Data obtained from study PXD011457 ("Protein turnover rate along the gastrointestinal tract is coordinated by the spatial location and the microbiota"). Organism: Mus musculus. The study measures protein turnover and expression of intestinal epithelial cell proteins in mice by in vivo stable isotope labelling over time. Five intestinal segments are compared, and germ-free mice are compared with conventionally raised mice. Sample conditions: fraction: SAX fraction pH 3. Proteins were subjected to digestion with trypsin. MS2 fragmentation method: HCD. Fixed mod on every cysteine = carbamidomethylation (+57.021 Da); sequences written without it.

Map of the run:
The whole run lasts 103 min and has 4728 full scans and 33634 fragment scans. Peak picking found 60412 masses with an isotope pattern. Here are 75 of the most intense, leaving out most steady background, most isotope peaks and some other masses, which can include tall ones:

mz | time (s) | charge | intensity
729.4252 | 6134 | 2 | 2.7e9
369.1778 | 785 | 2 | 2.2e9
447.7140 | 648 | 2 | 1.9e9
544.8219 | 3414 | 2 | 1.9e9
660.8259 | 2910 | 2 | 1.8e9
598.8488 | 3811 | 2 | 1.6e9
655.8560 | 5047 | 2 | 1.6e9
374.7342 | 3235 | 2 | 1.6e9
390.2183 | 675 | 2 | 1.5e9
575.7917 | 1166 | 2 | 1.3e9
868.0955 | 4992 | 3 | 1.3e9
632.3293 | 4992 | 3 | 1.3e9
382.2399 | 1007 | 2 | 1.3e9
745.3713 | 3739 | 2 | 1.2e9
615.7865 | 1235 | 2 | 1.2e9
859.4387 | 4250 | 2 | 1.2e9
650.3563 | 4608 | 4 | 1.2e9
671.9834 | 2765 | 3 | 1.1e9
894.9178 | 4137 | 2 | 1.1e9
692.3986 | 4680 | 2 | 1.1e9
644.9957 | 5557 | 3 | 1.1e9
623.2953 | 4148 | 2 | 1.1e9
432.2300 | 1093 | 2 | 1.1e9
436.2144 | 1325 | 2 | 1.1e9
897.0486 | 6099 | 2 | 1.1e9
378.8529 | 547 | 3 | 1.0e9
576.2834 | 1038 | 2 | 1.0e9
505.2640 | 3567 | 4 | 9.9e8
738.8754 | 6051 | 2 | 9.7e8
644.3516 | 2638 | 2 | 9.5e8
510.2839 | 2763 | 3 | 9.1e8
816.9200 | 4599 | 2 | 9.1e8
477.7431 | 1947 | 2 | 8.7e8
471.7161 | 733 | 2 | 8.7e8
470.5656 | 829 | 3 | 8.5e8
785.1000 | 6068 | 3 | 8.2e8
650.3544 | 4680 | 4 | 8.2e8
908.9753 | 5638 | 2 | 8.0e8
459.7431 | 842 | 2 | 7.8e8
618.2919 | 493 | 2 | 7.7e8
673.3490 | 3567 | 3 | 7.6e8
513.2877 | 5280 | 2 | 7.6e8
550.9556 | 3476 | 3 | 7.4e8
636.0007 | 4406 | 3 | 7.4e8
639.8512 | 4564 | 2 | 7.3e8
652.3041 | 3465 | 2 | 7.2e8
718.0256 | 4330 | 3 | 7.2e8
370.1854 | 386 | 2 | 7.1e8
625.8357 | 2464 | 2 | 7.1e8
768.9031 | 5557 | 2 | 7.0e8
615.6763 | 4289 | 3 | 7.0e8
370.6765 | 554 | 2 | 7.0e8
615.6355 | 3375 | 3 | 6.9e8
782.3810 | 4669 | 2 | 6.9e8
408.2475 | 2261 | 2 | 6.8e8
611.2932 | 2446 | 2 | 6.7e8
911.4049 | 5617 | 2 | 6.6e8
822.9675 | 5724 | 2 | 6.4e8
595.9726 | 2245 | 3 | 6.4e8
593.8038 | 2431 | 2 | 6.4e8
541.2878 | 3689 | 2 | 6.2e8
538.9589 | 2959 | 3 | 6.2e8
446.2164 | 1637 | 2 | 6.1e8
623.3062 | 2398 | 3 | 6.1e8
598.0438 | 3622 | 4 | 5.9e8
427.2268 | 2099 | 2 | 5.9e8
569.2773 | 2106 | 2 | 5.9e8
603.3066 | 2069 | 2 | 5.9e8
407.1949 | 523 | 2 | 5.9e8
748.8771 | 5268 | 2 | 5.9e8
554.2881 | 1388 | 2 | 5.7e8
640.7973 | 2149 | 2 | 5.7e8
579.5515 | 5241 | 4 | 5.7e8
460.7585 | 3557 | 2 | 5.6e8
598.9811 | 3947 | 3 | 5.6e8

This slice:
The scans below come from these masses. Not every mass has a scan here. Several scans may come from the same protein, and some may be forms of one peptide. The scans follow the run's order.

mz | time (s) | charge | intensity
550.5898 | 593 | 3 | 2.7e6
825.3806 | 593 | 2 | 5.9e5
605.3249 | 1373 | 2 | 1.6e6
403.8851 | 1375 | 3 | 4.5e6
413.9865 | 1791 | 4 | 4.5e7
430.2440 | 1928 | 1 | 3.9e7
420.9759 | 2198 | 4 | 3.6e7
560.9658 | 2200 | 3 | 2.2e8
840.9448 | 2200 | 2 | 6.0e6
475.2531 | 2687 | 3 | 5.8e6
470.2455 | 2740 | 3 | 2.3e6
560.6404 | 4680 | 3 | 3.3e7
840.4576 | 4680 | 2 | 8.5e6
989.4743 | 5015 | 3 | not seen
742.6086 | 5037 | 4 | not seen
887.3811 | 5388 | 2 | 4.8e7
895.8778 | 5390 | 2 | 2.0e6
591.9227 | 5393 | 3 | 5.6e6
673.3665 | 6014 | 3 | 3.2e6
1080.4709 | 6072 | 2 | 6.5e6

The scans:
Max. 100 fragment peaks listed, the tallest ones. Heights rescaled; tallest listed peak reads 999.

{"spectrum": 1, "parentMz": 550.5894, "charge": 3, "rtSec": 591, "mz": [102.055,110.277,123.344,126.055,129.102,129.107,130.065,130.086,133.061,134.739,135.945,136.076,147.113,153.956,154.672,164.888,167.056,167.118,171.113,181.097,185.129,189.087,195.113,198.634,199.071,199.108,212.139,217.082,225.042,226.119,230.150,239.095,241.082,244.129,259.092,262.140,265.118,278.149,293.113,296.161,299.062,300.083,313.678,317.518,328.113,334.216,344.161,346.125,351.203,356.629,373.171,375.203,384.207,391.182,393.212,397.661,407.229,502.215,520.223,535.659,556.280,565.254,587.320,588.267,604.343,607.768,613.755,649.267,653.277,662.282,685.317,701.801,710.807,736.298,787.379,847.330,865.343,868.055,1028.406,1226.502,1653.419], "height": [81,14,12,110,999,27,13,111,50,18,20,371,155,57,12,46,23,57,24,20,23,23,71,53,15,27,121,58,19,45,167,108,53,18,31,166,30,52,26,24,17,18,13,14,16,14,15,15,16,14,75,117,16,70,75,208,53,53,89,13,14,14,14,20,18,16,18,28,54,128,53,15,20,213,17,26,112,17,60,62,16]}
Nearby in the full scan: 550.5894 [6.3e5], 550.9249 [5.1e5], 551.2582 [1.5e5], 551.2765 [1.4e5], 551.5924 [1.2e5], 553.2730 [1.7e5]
Interpreted peaks:
| m/z | ion |
|---|---|
| 147.113 | y1 +K |
| 262.140 | y2 +D |
| 391.182 | y3 +E |
| 520.223 | y4 +E |
| 649.267 | y5 +E |
| 736.298 | y6 +S |
| 865.343 | y7 +E |
| 1028.406 | y8 +Y |
| 1226.502 | y10 +PT |
| 613.755 | y10++ |
| 662.282 | y11++ +P |
| 710.807 | y12++ +P |
| 230.150 | b2 +TK |
| 393.212 | b7++ |
| 129.102 | y1-H2O |
| 130.086 | y1-NH3 |
| 244.129 | y2-H2O |
| 373.171 | y3-H2O |
| 502.215 | y4-H2O |
| 847.330 | y7-H2O |
| 653.277 | y11-H2O++ |
| 701.801 | y12-H2O++ |
| 212.139 | b2-H2O |
| 407.229 | b4-NH3 |
| 604.343 | b6-H2O |
| 384.207 | b7-H2O++ |
| 167.118 | internal PP-CO |
| 171.113 | internal PT-CO |
| 181.097 | internal PT-H2O |
| 189.087 | internal ES-CO |
| 195.113 | internal PP |
| 199.071 | internal ES-H2O |
| 199.108 | internal PT |
| 217.082 | internal ES |
| 241.082 | internal EE-H2O |
| 259.092 | internal EE |
| 265.118 | internal TY |
| 278.149 | internal PPT-H2O |
| 293.113 | internal YE |
| 296.161 | internal PPT |
| 328.113 | internal ESE-H2O |
| 346.125 | internal ESE |
| 588.267 | internal PPTYE |
| 685.317 | internal PPPTYE |
| 102.055 | imm. E |
| 136.076 | imm. Y |
Candidate: TKPPPTYESEEEDK (prob. 99%)
Source protein: Bromodomain-containing protein 4 (Brd4, Q9ESU6)

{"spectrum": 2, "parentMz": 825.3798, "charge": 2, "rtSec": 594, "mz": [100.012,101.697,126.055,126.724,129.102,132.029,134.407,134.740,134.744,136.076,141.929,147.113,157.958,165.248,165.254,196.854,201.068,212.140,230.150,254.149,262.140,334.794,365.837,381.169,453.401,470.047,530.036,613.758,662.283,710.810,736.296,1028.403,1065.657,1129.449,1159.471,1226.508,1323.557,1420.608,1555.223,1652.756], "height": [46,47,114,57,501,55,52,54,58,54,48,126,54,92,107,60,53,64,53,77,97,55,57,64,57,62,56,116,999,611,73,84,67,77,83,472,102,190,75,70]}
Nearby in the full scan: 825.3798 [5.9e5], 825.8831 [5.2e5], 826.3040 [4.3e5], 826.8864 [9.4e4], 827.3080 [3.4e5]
Same neutral mass as scan 1, at another charge and at about the same time. Recurring here: scan 1's y1, y2, y6, y8, y10, y10++, y11++ and y12++.
Interpreted peaks:
| m/z | ion |
|---|---|
| 147.113 | y1 +K |
| 262.140 | y2 +D |
| 736.296 | y6 |
| 1028.403 | y8 +YE |
| 1129.449 | y9 +T |
| 1226.508 | y10 +P |
| 613.758 | y10++ |
| 1323.557 | y11 +P |
| 662.283 | y11++ |
| 1420.608 | y12 +P |
| 710.810 | y12++ |
| 230.150 | b2 +TK |
| 129.102 | y1-H2O |
| 212.140 | b2-H2O |
| 136.076 | imm. Y |
Candidate: TKPPPTYESEEEDK (prob. 99%)
Source protein: Bromodomain-containing protein 4 (Brd4, Q9ESU6)

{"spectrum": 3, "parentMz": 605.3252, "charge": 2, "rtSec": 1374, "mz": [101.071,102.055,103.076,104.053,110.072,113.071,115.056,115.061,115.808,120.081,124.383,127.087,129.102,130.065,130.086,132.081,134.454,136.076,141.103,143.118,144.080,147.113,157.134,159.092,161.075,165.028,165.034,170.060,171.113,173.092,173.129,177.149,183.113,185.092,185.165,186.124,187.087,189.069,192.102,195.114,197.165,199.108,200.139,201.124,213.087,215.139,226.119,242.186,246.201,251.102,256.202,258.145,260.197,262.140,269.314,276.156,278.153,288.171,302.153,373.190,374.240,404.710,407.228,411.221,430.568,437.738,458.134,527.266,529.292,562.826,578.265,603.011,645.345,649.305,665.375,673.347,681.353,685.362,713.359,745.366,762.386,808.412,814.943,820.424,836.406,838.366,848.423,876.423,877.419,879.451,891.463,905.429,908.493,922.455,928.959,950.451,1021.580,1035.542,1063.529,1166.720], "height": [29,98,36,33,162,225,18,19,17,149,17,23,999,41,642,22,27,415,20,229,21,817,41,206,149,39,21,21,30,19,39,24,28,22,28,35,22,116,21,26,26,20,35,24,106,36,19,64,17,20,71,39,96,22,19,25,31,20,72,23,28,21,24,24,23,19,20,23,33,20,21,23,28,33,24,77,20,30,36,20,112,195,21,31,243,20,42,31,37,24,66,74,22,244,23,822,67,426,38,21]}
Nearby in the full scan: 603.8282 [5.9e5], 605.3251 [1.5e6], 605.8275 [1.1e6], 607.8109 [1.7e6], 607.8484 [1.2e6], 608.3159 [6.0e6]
Interpreted peaks:
| m/z | ion |
|---|---|
| 147.113 | y1 +K |
| 260.197 | y2 +I |
| 374.240 | y3 +N |
| 681.353 | y6 +GSY |
| 908.493 | y8 +AR |
| 1021.580 | y9 +L |
| 189.069 | b2 +GM |
| 302.153 | b3 +L |
| 373.190 | b4 +A |
| 529.292 | b5 +R |
| 673.347 | b7 +GS |
| 836.406 | b8 +Y |
| 950.451 | b9 +N |
| 1063.529 | b10 +I |
| 129.102 | y1-H2O |
| 130.086 | y1-NH3 |
| 242.186 | y2-H2O |
| 820.424 | y7-NH3 |
| 891.463 | y8-NH3 |
| 161.075 | a2 |
| 645.345 | a7 |
| 808.412 | a8 |
| 922.455 | a9 |
| 1035.542 | a10 |
| 251.102 | internal SY |
| 104.053 | imm. M |
| 136.076 | imm. Y |
Candidate: GMLARGSYNIK (prob. 99%)
Source protein: Rho GDP-dissociation inhibitor 1 (Arhgdia, Q99PT1)

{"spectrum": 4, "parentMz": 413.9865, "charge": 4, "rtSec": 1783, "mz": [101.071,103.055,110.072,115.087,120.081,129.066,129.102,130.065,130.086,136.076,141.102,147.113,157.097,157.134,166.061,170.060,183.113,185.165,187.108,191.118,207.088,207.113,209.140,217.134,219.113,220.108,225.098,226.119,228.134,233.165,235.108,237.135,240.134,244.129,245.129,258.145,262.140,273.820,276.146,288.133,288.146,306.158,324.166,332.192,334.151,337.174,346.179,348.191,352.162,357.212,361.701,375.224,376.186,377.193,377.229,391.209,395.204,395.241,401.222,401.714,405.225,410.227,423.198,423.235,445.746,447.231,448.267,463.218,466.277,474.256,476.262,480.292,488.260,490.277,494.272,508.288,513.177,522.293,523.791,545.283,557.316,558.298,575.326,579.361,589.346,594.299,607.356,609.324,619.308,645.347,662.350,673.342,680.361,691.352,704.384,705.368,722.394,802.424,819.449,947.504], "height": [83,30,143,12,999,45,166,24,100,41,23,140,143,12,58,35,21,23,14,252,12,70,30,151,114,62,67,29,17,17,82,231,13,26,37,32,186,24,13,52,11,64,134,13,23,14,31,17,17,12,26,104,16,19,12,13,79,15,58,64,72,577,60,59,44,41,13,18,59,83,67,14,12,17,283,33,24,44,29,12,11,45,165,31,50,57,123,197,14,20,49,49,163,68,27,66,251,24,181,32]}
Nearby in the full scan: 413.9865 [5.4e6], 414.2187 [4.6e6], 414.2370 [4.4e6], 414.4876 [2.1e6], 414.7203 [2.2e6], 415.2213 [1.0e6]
Interpreted peaks: no assignments
Candidate: no peptide assigned

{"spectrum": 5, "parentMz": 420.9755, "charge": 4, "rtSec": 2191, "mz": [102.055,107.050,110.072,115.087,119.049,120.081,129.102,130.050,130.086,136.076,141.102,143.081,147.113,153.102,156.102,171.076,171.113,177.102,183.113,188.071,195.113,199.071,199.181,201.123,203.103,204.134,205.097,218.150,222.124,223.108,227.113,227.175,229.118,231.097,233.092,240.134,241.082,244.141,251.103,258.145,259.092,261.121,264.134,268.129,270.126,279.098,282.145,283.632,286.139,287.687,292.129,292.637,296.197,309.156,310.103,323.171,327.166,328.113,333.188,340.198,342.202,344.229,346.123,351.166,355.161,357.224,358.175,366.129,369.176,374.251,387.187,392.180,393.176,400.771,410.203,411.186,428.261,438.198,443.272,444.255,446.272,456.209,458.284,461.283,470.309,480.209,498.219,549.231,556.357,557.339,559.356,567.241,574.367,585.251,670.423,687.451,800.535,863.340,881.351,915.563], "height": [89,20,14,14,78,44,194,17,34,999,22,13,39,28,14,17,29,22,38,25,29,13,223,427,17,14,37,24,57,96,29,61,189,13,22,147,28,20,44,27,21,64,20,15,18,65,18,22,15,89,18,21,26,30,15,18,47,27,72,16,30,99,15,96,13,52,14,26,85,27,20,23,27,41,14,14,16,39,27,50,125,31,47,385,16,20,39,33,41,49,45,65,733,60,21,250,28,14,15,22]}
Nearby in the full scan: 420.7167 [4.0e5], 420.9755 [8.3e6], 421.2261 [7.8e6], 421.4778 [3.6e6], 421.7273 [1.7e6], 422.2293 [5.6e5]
Interpreted peaks:
| m/z | ion |
|---|---|
| 147.113 | y1 +K |
| 218.150 | y2 +A |
| 374.251 | y3 +R |
| 461.283 | y4 +S |
| 574.367 | y5 +L |
| 287.687 | y5++ |
| 687.451 | y6 +I |
| 344.229 | y6++ |
| 800.535 | y7 +L |
| 400.771 | y7++ |
| 915.563 | y8 +D |
| 458.284 | y8++ |
| 258.145 | b2 +EK |
| 387.187 | b3 +E |
| 881.351 | b7 |
| 129.102 | y1-H2O |
| 130.086 | y1-NH3 |
| 201.123 | y2-NH3 |
| 357.224 | y3-NH3 |
| 443.272 | y4-H2O |
| 444.255 | y4-NH3 |
| 556.357 | y5-H2O |
| 557.339 | y5-NH3 |
| 670.423 | y6-NH3 |
| 240.134 | b2-H2O |
| 369.176 | b3-H2O |
| 498.219 | b4-H2O |
| 585.251 | b5-H2O |
| 863.340 | b7-H2O |
| 102.055 | a1 |
| 199.181 | internal LI-CO |
| 223.108 | internal SY-CO |
| 227.175 | internal LI |
| 229.118 | internal DL |
| 231.097 | internal EE-CO |
| 233.092 | internal SY-H2O |
| 241.082 | internal EE-H2O |
| 244.141 | internal SR |
| 251.103 | internal SY |
| 259.092 | internal EE |
| 279.098 | internal YD |
| 328.113 | internal EES-H2O |
| 342.202 | internal DLI |
| 346.123 | internal EES |
| 366.129 | internal SYD |
| 392.180 | internal YDL |
| 428.261 | internal LSRA |
| 470.309 | internal ILSR |
| 136.076 | imm. Y |
Candidate: EKEESYDLILSRAK (prob. 99%)
Source protein: Glutathione S-transferase A4 (Gsta4, P24472)

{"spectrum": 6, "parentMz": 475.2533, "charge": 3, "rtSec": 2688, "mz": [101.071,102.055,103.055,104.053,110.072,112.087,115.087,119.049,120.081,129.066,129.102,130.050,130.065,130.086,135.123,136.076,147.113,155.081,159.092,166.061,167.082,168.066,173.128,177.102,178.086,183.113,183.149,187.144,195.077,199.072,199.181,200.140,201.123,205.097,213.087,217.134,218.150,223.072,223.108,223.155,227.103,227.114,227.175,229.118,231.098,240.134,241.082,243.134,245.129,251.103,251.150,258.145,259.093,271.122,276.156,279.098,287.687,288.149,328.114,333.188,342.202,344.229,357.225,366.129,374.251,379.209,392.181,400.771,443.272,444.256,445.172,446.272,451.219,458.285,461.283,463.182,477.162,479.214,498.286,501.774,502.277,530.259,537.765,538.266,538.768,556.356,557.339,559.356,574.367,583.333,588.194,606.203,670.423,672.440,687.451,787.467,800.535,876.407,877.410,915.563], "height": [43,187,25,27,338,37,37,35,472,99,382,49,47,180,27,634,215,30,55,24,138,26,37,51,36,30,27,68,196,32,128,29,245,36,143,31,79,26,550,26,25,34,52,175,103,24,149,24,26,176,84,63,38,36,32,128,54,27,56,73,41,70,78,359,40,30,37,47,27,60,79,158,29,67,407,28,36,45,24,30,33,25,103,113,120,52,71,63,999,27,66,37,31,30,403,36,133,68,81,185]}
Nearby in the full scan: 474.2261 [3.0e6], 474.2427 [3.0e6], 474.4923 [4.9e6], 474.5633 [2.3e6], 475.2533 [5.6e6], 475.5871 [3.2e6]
Against scan 5, this peptide measures about 257.13 Da lighter. The peaks in common include scan 5's y5, y5++, y6, y6++, y7, y7++, y8 and y8++.
Interpreted peaks:
| m/z | ion |
|---|---|
| 147.113 | y1 +K |
| 218.150 | y2 +A |
| 374.251 | y3 +R |
| 461.283 | y4 +S |
| 574.367 | y5 +L |
| 287.687 | y5++ |
| 687.451 | y6 +I |
| 344.229 | y6++ |
| 800.535 | y7 +L |
| 400.771 | y7++ |
| 915.563 | y8 +D |
| 458.285 | y8++ |
| 583.333 | y10++ +SY |
| 259.093 | b2 +EE |
| 129.102 | y1-H2O |
| 130.086 | y1-NH3 |
| 200.140 | y2-H2O |
| 201.123 | y2-NH3 |
| 357.225 | y3-NH3 |
| 443.272 | y4-H2O |
| 444.256 | y4-NH3 |
| 556.356 | y5-H2O |
| 557.339 | y5-NH3 |
| 670.423 | y6-NH3 |
| 241.082 | b2-H2O |
| 328.114 | b3-H2O |
| 606.203 | b5-H2O |
| 102.055 | a1 |
| 231.098 | a2 |
| 199.181 | internal LI-CO |
| 223.108 | internal SY-CO |
| 227.175 | internal LI |
| 229.118 | internal DL |
| 251.103 | internal SY |
| 279.098 | internal YD |
| 342.202 | internal DLI |
| 366.129 | internal SYD |
| 392.181 | internal YDL |
| 479.214 | internal SYDL |
| 112.087 | imm. R-NH3 |
| 136.076 | imm. Y |
Candidate: EESYDLILSRAK (prob. 99%)
Source protein: Glutathione S-transferase A4 (Gsta4, P24472)

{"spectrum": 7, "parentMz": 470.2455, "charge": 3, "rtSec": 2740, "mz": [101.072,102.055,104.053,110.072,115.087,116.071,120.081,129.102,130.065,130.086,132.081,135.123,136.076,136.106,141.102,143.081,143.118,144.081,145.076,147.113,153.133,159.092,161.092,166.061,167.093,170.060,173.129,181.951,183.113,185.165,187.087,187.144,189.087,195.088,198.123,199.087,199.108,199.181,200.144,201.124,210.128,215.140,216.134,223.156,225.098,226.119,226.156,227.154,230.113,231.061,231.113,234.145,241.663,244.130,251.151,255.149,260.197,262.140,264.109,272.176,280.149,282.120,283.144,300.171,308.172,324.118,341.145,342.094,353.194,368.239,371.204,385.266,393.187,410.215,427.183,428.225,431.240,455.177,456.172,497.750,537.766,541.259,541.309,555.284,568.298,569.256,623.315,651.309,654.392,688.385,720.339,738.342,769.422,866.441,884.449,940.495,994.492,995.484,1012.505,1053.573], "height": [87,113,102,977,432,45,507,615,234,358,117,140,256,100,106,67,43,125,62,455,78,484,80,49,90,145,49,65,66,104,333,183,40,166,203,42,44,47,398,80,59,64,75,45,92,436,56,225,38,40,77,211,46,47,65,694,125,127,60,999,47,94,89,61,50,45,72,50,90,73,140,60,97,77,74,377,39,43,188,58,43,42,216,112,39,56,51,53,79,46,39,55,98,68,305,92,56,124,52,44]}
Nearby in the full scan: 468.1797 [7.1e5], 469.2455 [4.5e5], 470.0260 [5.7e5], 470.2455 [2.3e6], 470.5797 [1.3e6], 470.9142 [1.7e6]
Interpreted peaks:
| m/z | ion |
|---|---|
| 147.113 | y1 +K |
| 234.145 | y2 +S |
| 371.204 | y3 +H |
| 428.225 | y4 +G |
| 541.309 | y5 +L |
| 654.392 | y6 +L |
| 769.422 | y7 +D |
| 884.449 | y8 +N[Deamidated] |
| 1012.505 | y9 +Q |
| 555.284 | y10++ +P |
| 300.171 | b2 +WI |
| 129.102 | y1-H2O |
| 130.086 | y1-NH3 |
| 216.134 | y2-H2O |
| 353.194 | y3-H2O |
| 410.215 | y4-H2O |
| 866.441 | y8-H2O |
| 994.492 | y9-H2O |
| 995.484 | y9-NH3 |
| 497.750 | y9-H2O++ |
| 272.176 | a2 |
| 264.109 | internal GHS-H2O |
| 282.120 | internal GHS |
| 308.172 | internal LGH |
| 341.145 | internal PQN[Deamidated] |
| 456.172 | internal PQN[Deamidated]D |
| 569.256 | internal PQN[Deamidated]DL |
| 101.072 | imm. Q |
| 110.072 | imm. H |
| 159.092 | imm. W |
Candidate: WIPQN[Deamidated]DLLGHSK (prob. 99%)
Source protein: UDP-glucuronosyltransferase (Ugt2b34, Q8K154)

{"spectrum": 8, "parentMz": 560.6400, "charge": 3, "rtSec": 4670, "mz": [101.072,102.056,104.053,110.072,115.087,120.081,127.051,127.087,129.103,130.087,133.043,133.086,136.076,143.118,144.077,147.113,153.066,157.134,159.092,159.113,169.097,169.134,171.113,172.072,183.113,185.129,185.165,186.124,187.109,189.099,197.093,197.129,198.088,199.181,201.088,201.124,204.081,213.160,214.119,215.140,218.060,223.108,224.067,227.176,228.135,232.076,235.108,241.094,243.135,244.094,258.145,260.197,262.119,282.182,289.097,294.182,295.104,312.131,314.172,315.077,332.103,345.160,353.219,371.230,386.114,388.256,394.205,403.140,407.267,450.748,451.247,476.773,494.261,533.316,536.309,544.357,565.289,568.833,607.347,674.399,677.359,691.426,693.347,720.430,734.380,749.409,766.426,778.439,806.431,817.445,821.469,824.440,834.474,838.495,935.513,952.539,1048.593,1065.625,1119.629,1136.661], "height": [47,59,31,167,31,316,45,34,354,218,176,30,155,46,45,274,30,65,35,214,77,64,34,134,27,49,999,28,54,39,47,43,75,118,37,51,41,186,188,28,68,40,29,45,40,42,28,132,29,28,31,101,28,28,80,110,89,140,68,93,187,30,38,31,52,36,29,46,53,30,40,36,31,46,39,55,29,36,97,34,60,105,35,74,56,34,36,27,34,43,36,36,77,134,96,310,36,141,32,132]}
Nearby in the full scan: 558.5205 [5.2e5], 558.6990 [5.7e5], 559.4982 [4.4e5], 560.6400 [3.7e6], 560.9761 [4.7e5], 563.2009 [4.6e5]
Interpreted peaks:
| m/z | ion |
|---|---|
| 147.113 | y1 +K |
| 260.197 | y2 +I |
| 388.256 | y3 +Q |
| 544.357 | y4 +R |
| 691.426 | y5 +F |
| 838.495 | y6 +F |
| 952.539 | y7 +N |
| 476.773 | y7++ |
| 1065.625 | y8 +L |
| 533.316 | y8++ |
| 1136.661 | y9 +A |
| 568.833 | y9++ |
| 677.359 | y11++ +GC |
| 734.380 | y12++ +N |
| 213.160 | b2 +LV |
| 129.103 | y1-H2O |
| 130.087 | y1-NH3 |
| 371.230 | y3-NH3 |
| 674.399 | y5-NH3 |
| 821.469 | y6-NH3 |
| 935.513 | y7-NH3 |
| 1048.593 | y8-NH3 |
| 1119.629 | y9-NH3 |
| 185.165 | a2 |
| 144.077 | internal NG-CO |
| 157.134 | internal AL-CO |
| 172.072 | internal NG |
| 185.129 | internal AL |
| 186.124 | internal VN-CO |
| 204.081 | internal CA-CO |
| 214.119 | internal VN |
| 218.060 | internal GC |
| 228.135 | internal LN |
| 232.076 | internal CA |
| 262.119 | internal NF |
| 289.097 | internal GCA |
| 332.103 | internal NGC |
| 345.160 | internal CAL |
| 403.140 | internal NGCA |
| 451.247 | internal FFR |
| 565.289 | internal NFFR |
| 101.072 | imm. Q |
| 120.081 | imm. F |
| 133.043 | imm. C(cam) |
Candidate: LVNGCALNFFRQIK (prob. 99%)
Source protein: NADH dehydrogenase [ubiquinone] 1 alpha subcomplex subunit 8 (Ndufa8, Q9DCJ5)

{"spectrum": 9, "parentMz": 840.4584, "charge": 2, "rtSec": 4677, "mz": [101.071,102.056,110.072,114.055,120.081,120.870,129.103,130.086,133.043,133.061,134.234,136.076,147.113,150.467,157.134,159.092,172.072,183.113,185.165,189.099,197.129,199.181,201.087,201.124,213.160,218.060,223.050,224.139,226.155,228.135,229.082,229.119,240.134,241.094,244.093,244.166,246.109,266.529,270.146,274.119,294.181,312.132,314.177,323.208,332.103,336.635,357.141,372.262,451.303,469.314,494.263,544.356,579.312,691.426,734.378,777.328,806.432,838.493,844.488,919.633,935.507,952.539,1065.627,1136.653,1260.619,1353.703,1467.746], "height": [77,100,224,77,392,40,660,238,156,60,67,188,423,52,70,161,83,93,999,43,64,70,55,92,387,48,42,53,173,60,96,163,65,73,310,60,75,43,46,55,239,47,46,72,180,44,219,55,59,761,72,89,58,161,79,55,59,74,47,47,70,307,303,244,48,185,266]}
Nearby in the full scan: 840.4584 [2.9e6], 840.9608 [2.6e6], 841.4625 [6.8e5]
The same neutral mass as scan 8, in a different charge state and at about the same time. Recurring here: that scan's y1, y4, y5, y6, y7, y8, y9 and y12++.
Interpreted peaks:
| m/z | ion |
|---|---|
| 147.113 | y1 +K |
| 544.356 | y4 +RQI |
| 691.426 | y5 +F |
| 838.493 | y6 +F |
| 952.539 | y7 +N |
| 1065.627 | y8 +L |
| 1136.653 | y9 +A |
| 1353.703 | y11 +GC |
| 1467.746 | y12 +N |
| 734.378 | y12++ |
| 213.160 | b2 +LV |
| 129.103 | y1-H2O |
| 130.086 | y1-NH3 |
| 935.507 | y7-NH3 |
| 185.165 | a2 |
| 172.072 | internal NG |
| 218.060 | internal GC |
| 228.135 | internal LN |
| 332.103 | internal NGC |
| 101.071 | imm. Q |
| 120.081 | imm. F |
| 133.043 | imm. C(cam) |
Candidate: LVNGCALNFFRQIK (prob. 99%)
Source protein: NADH dehydrogenase [ubiquinone] 1 alpha subcomplex subunit 8 (Ndufa8, Q9DCJ5)

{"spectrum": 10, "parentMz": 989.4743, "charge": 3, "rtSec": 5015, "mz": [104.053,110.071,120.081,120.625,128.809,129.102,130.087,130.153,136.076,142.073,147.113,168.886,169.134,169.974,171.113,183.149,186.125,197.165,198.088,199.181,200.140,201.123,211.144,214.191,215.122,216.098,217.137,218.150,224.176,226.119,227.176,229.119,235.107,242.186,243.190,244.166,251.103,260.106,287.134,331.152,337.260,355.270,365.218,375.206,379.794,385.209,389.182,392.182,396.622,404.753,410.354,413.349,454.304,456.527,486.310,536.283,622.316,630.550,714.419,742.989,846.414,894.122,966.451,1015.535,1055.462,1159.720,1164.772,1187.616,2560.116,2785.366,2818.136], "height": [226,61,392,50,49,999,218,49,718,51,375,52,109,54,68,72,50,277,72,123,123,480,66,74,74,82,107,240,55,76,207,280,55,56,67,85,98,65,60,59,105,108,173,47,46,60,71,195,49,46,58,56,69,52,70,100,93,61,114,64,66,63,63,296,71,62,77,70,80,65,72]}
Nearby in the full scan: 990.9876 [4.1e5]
Interpreted peaks:
| m/z | ion |
|---|---|
| 147.113 | y1 +K |
| 218.150 | y2 +A |
| 365.218 | y3 +F |
| 536.283 | y5 +GN |
| 242.186 | b2 +KL |
| 355.270 | b3 +L |
| 486.310 | b4 +M |
| 129.102 | y1-H2O |
| 130.087 | y1-NH3 |
| 200.140 | y2-H2O |
| 201.123 | y2-NH3 |
| 224.176 | b2-H2O |
| 337.260 | b3-H2O |
| 169.134 | b3-H2O++ |
| 214.191 | a2 |
| 260.106 | internal MAG |
| 104.053 | imm. M |
| 120.081 | imm. F |
| 136.076 | imm. Y |
Candidate: KLLMMAGIDDCYTSARGCTATLGNFAK via the M+1 peak (prob. 90%)
Source protein: Small ribosomal subunit protein uS5 (Rps2, P25444)

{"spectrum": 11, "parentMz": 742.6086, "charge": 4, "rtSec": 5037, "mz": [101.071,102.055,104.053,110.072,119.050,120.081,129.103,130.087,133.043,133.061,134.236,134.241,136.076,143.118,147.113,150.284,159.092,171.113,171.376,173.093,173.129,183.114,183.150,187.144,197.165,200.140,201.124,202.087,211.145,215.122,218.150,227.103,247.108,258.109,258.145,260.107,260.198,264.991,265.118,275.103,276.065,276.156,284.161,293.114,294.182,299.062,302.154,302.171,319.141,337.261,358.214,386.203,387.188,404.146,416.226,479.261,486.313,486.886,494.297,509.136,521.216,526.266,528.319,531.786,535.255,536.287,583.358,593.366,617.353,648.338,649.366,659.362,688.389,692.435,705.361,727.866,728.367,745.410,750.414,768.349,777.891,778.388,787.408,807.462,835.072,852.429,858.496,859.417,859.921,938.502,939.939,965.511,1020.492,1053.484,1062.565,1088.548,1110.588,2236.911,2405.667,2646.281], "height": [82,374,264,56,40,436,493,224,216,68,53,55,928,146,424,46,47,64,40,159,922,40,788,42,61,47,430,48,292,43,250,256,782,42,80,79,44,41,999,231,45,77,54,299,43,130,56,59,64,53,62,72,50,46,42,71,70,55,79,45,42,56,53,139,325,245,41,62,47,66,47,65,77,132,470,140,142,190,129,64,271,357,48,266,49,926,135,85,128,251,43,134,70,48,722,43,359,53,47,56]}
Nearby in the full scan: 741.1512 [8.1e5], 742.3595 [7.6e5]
Interpreted peaks:
| m/z | ion |
|---|---|
| 147.113 | y1 +K |
| 218.150 | y2 +A |
| 183.114 | y3++ +F |
| 479.261 | y4 +N |
| 536.287 | y5 +G |
| 649.366 | y6 +L |
| 750.414 | y7 +T |
| 648.338 | y12++ |
| 777.891 | y15++ +TSA |
| 859.417 | y16++ +Y |
| 486.313 | b4 |
| 617.353 | b5 +M |
| 688.389 | b6 +A |
| 745.410 | b7 +G |
| 858.496 | b8 +I |
| 1088.548 | b10 +DD |
| 129.103 | y1-H2O |
| 130.087 | y1-NH3 |
| 200.140 | y2-H2O |
| 201.124 | y2-NH3 |
| 337.261 | b3-H2O |
| 260.107 | internal MAG |
| 319.141 | internal GNF |
| 358.214 | internal LLM |
| 386.203 | internal TLGN |
| 416.226 | internal TSAR |
| 104.053 | imm. M |
| 120.081 | imm. F |
| 133.043 | imm. C(cam) |
| 136.076 | imm. Y |
| 778.388 | y15++ M+1 |
| 859.921 | y16++ M+1 |
Candidate: KLLMMAGIDDCYTSARGCTATLGNFAK via the M+2 peak (prob. 99%)
Source protein: Small ribosomal subunit protein uS5 (Rps2, P25444)

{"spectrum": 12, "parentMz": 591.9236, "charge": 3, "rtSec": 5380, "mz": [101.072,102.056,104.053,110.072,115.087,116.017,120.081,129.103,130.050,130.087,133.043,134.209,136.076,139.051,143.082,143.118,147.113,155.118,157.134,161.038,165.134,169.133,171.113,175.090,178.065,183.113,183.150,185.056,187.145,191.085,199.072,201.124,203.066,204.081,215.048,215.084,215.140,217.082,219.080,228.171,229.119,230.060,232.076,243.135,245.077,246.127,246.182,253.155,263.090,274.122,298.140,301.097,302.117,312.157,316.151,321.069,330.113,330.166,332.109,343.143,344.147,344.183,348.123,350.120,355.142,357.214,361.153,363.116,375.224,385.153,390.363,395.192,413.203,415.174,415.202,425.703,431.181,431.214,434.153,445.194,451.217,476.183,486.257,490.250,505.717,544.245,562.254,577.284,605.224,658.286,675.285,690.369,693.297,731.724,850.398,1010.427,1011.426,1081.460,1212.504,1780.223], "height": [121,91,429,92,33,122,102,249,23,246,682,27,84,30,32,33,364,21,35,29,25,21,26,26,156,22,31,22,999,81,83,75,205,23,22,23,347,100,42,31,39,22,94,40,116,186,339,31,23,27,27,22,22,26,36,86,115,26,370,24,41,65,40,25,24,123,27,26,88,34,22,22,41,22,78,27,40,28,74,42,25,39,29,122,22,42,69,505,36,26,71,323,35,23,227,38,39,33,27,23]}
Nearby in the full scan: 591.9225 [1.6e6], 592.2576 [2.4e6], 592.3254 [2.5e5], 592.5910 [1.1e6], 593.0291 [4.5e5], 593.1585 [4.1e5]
Interpreted peaks:
| m/z | ion |
|---|---|
| 147.113 | y1 +K |
| 246.182 | y2 +V |
| 375.224 | y3 +E |
| 490.250 | y4 +D |
| 577.284 | y5 +S |
| 690.369 | y6 +L |
| 850.398 | y7 +C |
| 425.703 | y7++ |
| 1010.427 | y8 +C |
| 505.717 | y8++ |
| 1081.460 | y9 +A |
| 1212.504 | y10 +M |
| 215.140 | b2 +TL |
| 344.183 | b3 +E |
| 431.214 | b4 +S |
| 562.254 | b5 +M |
| 693.297 | b6 +M |
| 129.103 | y1-H2O |
| 130.087 | y1-NH3 |
| 228.171 | y2-H2O |
| 357.214 | y3-H2O |
| 413.203 | b4-H2O |
| 544.245 | b5-H2O |
| 675.285 | b6-H2O |
| 187.145 | a2 |
| 183.113 | internal LS-H2O |
| 185.056 | internal SD-H2O |
| 191.085 | internal SM-CO |
| 199.072 | internal ES-H2O |
| 201.124 | internal LS |
| 203.066 | internal SD |
| 204.081 | internal AC-CO |
| 217.082 | internal ES |
| 219.080 | internal SM |
| 229.119 | internal EV |
| 232.076 | internal AC |
| 243.135 | internal LE |
| 245.077 | internal DE |
| 246.127 | internal CL-CO |
| 263.090 | internal MM |
| 274.122 | internal CL |
| 298.140 | internal LSD-H2O |
| 312.157 | internal LES-H2O |
| 316.151 | internal LSD |
| 321.069 | internal CC |
| 330.113 | internal ESM-H2O |
| 330.166 | internal LES |
| 332.109 | internal SDE |
| 343.143 | internal CLS-H2O |
| 344.147 | internal DEV |
| 348.123 | internal ESM |
| 350.120 | internal SMM |
| 361.153 | internal CLS |
| 363.116 | internal MAC |
| 431.181 | internal SDEV |
| 434.153 | internal CCL |
| 445.194 | internal LSDE |
| 476.183 | internal CLSD |
| 102.056 | imm. E |
| 104.053 | imm. M |
| 133.043 | imm. C(cam) |
| 1011.426 | y8 M+1 |
Candidate: TLESMMACCLSDEVK (prob. 99%)
Source protein: Guanine nucleotide-binding protein subunit alpha-11 (Gna11, P21278)

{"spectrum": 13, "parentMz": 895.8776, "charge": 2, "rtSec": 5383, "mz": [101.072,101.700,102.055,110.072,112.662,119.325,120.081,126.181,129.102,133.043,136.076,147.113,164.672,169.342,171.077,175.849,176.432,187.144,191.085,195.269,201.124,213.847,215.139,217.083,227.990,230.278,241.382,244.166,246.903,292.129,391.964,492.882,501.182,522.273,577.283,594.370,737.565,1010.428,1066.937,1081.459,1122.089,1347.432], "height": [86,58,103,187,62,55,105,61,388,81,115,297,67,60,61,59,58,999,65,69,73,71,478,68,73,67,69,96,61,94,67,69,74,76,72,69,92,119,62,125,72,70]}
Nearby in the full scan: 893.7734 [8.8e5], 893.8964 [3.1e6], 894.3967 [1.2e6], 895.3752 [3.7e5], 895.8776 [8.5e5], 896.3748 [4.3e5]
Interpreted peaks:
| m/z | ion |
|---|---|
| 147.113 | y1 +K |
| 577.283 | y5 |
| 1010.428 | y8 +CCL |
| 1081.459 | y9 +A |
| 215.139 | b2 +TL |
| 129.102 | y1-H2O |
| 187.144 | a2 |
| 201.124 | internal LS |
| 217.083 | internal ES |
| 102.055 | imm. E |
| 133.043 | imm. C(cam) |
Candidate: TLESMM[Oxidation]ACCLSDEVK via the M+1 peak (prob. 45%); alternatively TLESM[Oxidation]MACCLSDEVK via the M+1 peak (prob. 35%)
The doubt is over which residue is modified.
Source protein: Guanine nucleotide-binding protein subunit alpha-11 (Gna11, P21278)

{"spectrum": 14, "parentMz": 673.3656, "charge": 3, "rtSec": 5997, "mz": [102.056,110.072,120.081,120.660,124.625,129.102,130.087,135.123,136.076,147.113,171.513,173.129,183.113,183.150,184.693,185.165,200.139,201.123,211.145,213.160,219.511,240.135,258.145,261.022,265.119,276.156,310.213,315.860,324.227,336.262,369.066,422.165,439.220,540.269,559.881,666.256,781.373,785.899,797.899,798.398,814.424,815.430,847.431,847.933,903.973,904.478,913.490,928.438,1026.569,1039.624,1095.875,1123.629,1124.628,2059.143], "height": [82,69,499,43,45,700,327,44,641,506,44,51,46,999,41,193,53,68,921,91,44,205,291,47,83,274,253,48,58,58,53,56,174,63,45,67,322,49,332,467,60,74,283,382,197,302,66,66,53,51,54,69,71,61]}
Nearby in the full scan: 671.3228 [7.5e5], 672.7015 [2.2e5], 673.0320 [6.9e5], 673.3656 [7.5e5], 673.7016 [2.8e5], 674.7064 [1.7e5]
Interpreted peaks:
| m/z | ion |
|---|---|
| 147.113 | y1 +K |
| 276.156 | y2 +E |
| 439.220 | y3 +Y |
| 540.269 | y4 +T |
| 781.373 | y7 +PGS |
| 928.438 | y8 +F |
| 797.899 | y13++ |
| 847.431 | y14++ +V |
| 903.973 | y15++ +L |
| 211.145 | b2 +IP |
| 324.227 | b3 +L |
| 129.102 | y1-H2O |
| 130.087 | y1-NH3 |
| 258.145 | y2-H2O |
| 183.150 | a2 |
| 173.129 | internal SL-CO |
| 183.113 | internal SL-H2O |
| 185.165 | internal LV-CO |
| 201.123 | internal SL |
| 213.160 | internal LV |
| 265.119 | internal TY |
| 310.213 | internal PLV |
| 102.056 | imm. E |
| 120.081 | imm. F |
| 136.076 | imm. Y |
| 798.398 | y13++ M+1 |
| 847.933 | y14++ M+1 |
| 904.478 | y15++ M+1 |
Candidate: IPLVYSLRFFPGSTYEK via the M+1 peak (prob. 99%)
Source protein: UDP-glucuronosyltransferase (Ugt2b34, Q8K154)

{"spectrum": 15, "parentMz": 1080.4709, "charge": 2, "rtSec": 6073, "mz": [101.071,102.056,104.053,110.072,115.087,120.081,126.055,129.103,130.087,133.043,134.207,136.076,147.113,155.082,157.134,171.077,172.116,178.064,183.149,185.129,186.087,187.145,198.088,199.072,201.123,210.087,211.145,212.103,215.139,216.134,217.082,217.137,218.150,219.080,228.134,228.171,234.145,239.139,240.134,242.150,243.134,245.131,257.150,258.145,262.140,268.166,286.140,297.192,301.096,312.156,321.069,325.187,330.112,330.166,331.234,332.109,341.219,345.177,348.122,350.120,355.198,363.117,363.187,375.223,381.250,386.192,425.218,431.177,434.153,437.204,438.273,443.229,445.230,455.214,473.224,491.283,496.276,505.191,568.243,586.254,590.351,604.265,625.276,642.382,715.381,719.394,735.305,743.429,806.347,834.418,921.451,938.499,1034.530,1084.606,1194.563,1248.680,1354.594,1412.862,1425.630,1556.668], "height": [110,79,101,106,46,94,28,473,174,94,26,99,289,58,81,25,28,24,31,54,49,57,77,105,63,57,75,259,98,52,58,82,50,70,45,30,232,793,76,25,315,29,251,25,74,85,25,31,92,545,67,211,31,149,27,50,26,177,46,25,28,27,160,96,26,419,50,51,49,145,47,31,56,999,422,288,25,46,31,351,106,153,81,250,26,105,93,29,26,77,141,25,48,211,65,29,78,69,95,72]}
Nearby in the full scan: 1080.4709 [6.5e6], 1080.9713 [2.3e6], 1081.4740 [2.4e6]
Interpreted peaks:
| m/z | ion |
|---|---|
| 147.113 | y1 +K |
| 234.145 | y2 +S |
| 363.187 | y3 +E |
| 491.283 | y4 +K |
| 590.351 | y5 +V |
| 719.394 | y6 +E |
| 834.418 | y7 +D |
| 921.451 | y8 +S |
| 1034.530 | y9 +L |
| 1194.563 | y10 +C |
| 1354.594 | y11 +C |
| 1425.630 | y12 +A |
| 1556.668 | y13 +M |
| 257.150 | b2 +[Acetyl]-TL |
| 386.192 | b3 +E |
| 473.224 | b4 +S |
| 604.265 | b5 +M |
| 735.305 | b6 +M |
| 806.347 | b7 +A |
| 129.103 | y1-H2O |
| 130.087 | y1-NH3 |
| 216.134 | y2-H2O |
| 345.177 | y3-H2O |
| 239.139 | b2-H2O |
| 455.214 | b4-H2O |
| 586.254 | b5-H2O |
| 445.230 | a4 |
| 199.072 | internal ES-H2O |
| 201.123 | internal LS |
| 215.139 | internal LE-CO |
| 217.082 | internal ES |
| 219.080 | internal SM |
| 228.171 | internal VK |
| 240.134 | internal KE-H2O |
| 243.134 | internal LE |
| 258.145 | internal KE |
| 312.156 | internal LES-H2O |
| 321.069 | internal CC |
| 330.112 | internal ESM-H2O |
| 330.166 | internal LES |
| 332.109 | internal SDE |
| 348.122 | internal ESM |
| 350.120 | internal SMM |
| 363.117 | internal MAC |
| 431.177 | internal SDEV |
| 434.153 | internal CCL |
| 505.191 | internal ACCL |
| 102.056 | imm. E |
| 104.053 | imm. M |
| 133.043 | imm. C(cam) |
Candidate: [Acetyl]-TLESMMACCLSDEVKESK (prob. 99%)
Source protein: Guanine nucleotide-binding protein subunit alpha-11 (Gna11, P21278)

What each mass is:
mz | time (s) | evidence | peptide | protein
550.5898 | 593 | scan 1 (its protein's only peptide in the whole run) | TKPPPTYESEEEDK | Brd4 (rests on one peptide)
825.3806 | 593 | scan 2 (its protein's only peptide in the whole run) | TKPPPTYESEEEDK | Brd4 (rests on one peptide)
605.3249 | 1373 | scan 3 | GMLARGSYNIK | Arhgdia
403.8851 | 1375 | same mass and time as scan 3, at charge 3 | GMLARGSYNIK | Arhgdia
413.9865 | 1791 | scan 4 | unlabelled | -
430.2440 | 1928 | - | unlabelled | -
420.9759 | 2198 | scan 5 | EKEESYDLILSRAK | Gsta4
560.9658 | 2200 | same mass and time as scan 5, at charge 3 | EKEESYDLILSRAK | Gsta4
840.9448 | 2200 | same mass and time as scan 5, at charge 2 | EKEESYDLILSRAK | Gsta4
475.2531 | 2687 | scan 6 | EESYDLILSRAK | Gsta4
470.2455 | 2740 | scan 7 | WIPQN[Deamidated]DLLGHSK | Ugt2b34
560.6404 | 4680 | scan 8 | LVNGCALNFFRQIK | Ndufa8
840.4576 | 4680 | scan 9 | LVNGCALNFFRQIK | Ndufa8
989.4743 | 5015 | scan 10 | KLLMMAGIDDCYTSARGCTATLGNFAK via the M+1 peak | Rps2
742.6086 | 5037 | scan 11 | KLLMMAGIDDCYTSARGCTATLGNFAK via the M+2 peak | Rps2
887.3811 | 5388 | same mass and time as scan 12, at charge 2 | TLESMMACCLSDEVK | Gna11
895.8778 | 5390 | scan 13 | TLESMM[Oxidation]ACCLSDEVK via the M+1 peak (site uncertain) | Gna11
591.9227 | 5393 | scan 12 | TLESMMACCLSDEVK | Gna11
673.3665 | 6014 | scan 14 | IPLVYSLRFFPGSTYEK via the M+1 peak | Ugt2b34
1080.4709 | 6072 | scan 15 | [Acetyl]-TLESMMACCLSDEVKESK | Gna11

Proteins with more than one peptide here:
- Scans 5 and 6: 2 peptides of Glutathione S-transferase A4 (Gsta4, P24472). These scans cover residues 116-129 of its 222 residues.
- Scans 7 and 14: 2 peptides of UDP-glucuronosyltransferase (Ugt2b34, Q8K154). These scans cover residues 169-185 and 359-370 of its 532 residues.
- Scans 12, 13 and 15: 2 peptides of Guanine nucleotide-binding protein subunit alpha-11 (Gna11, P21278). These scans cover residues 2-19 of its 359 residues.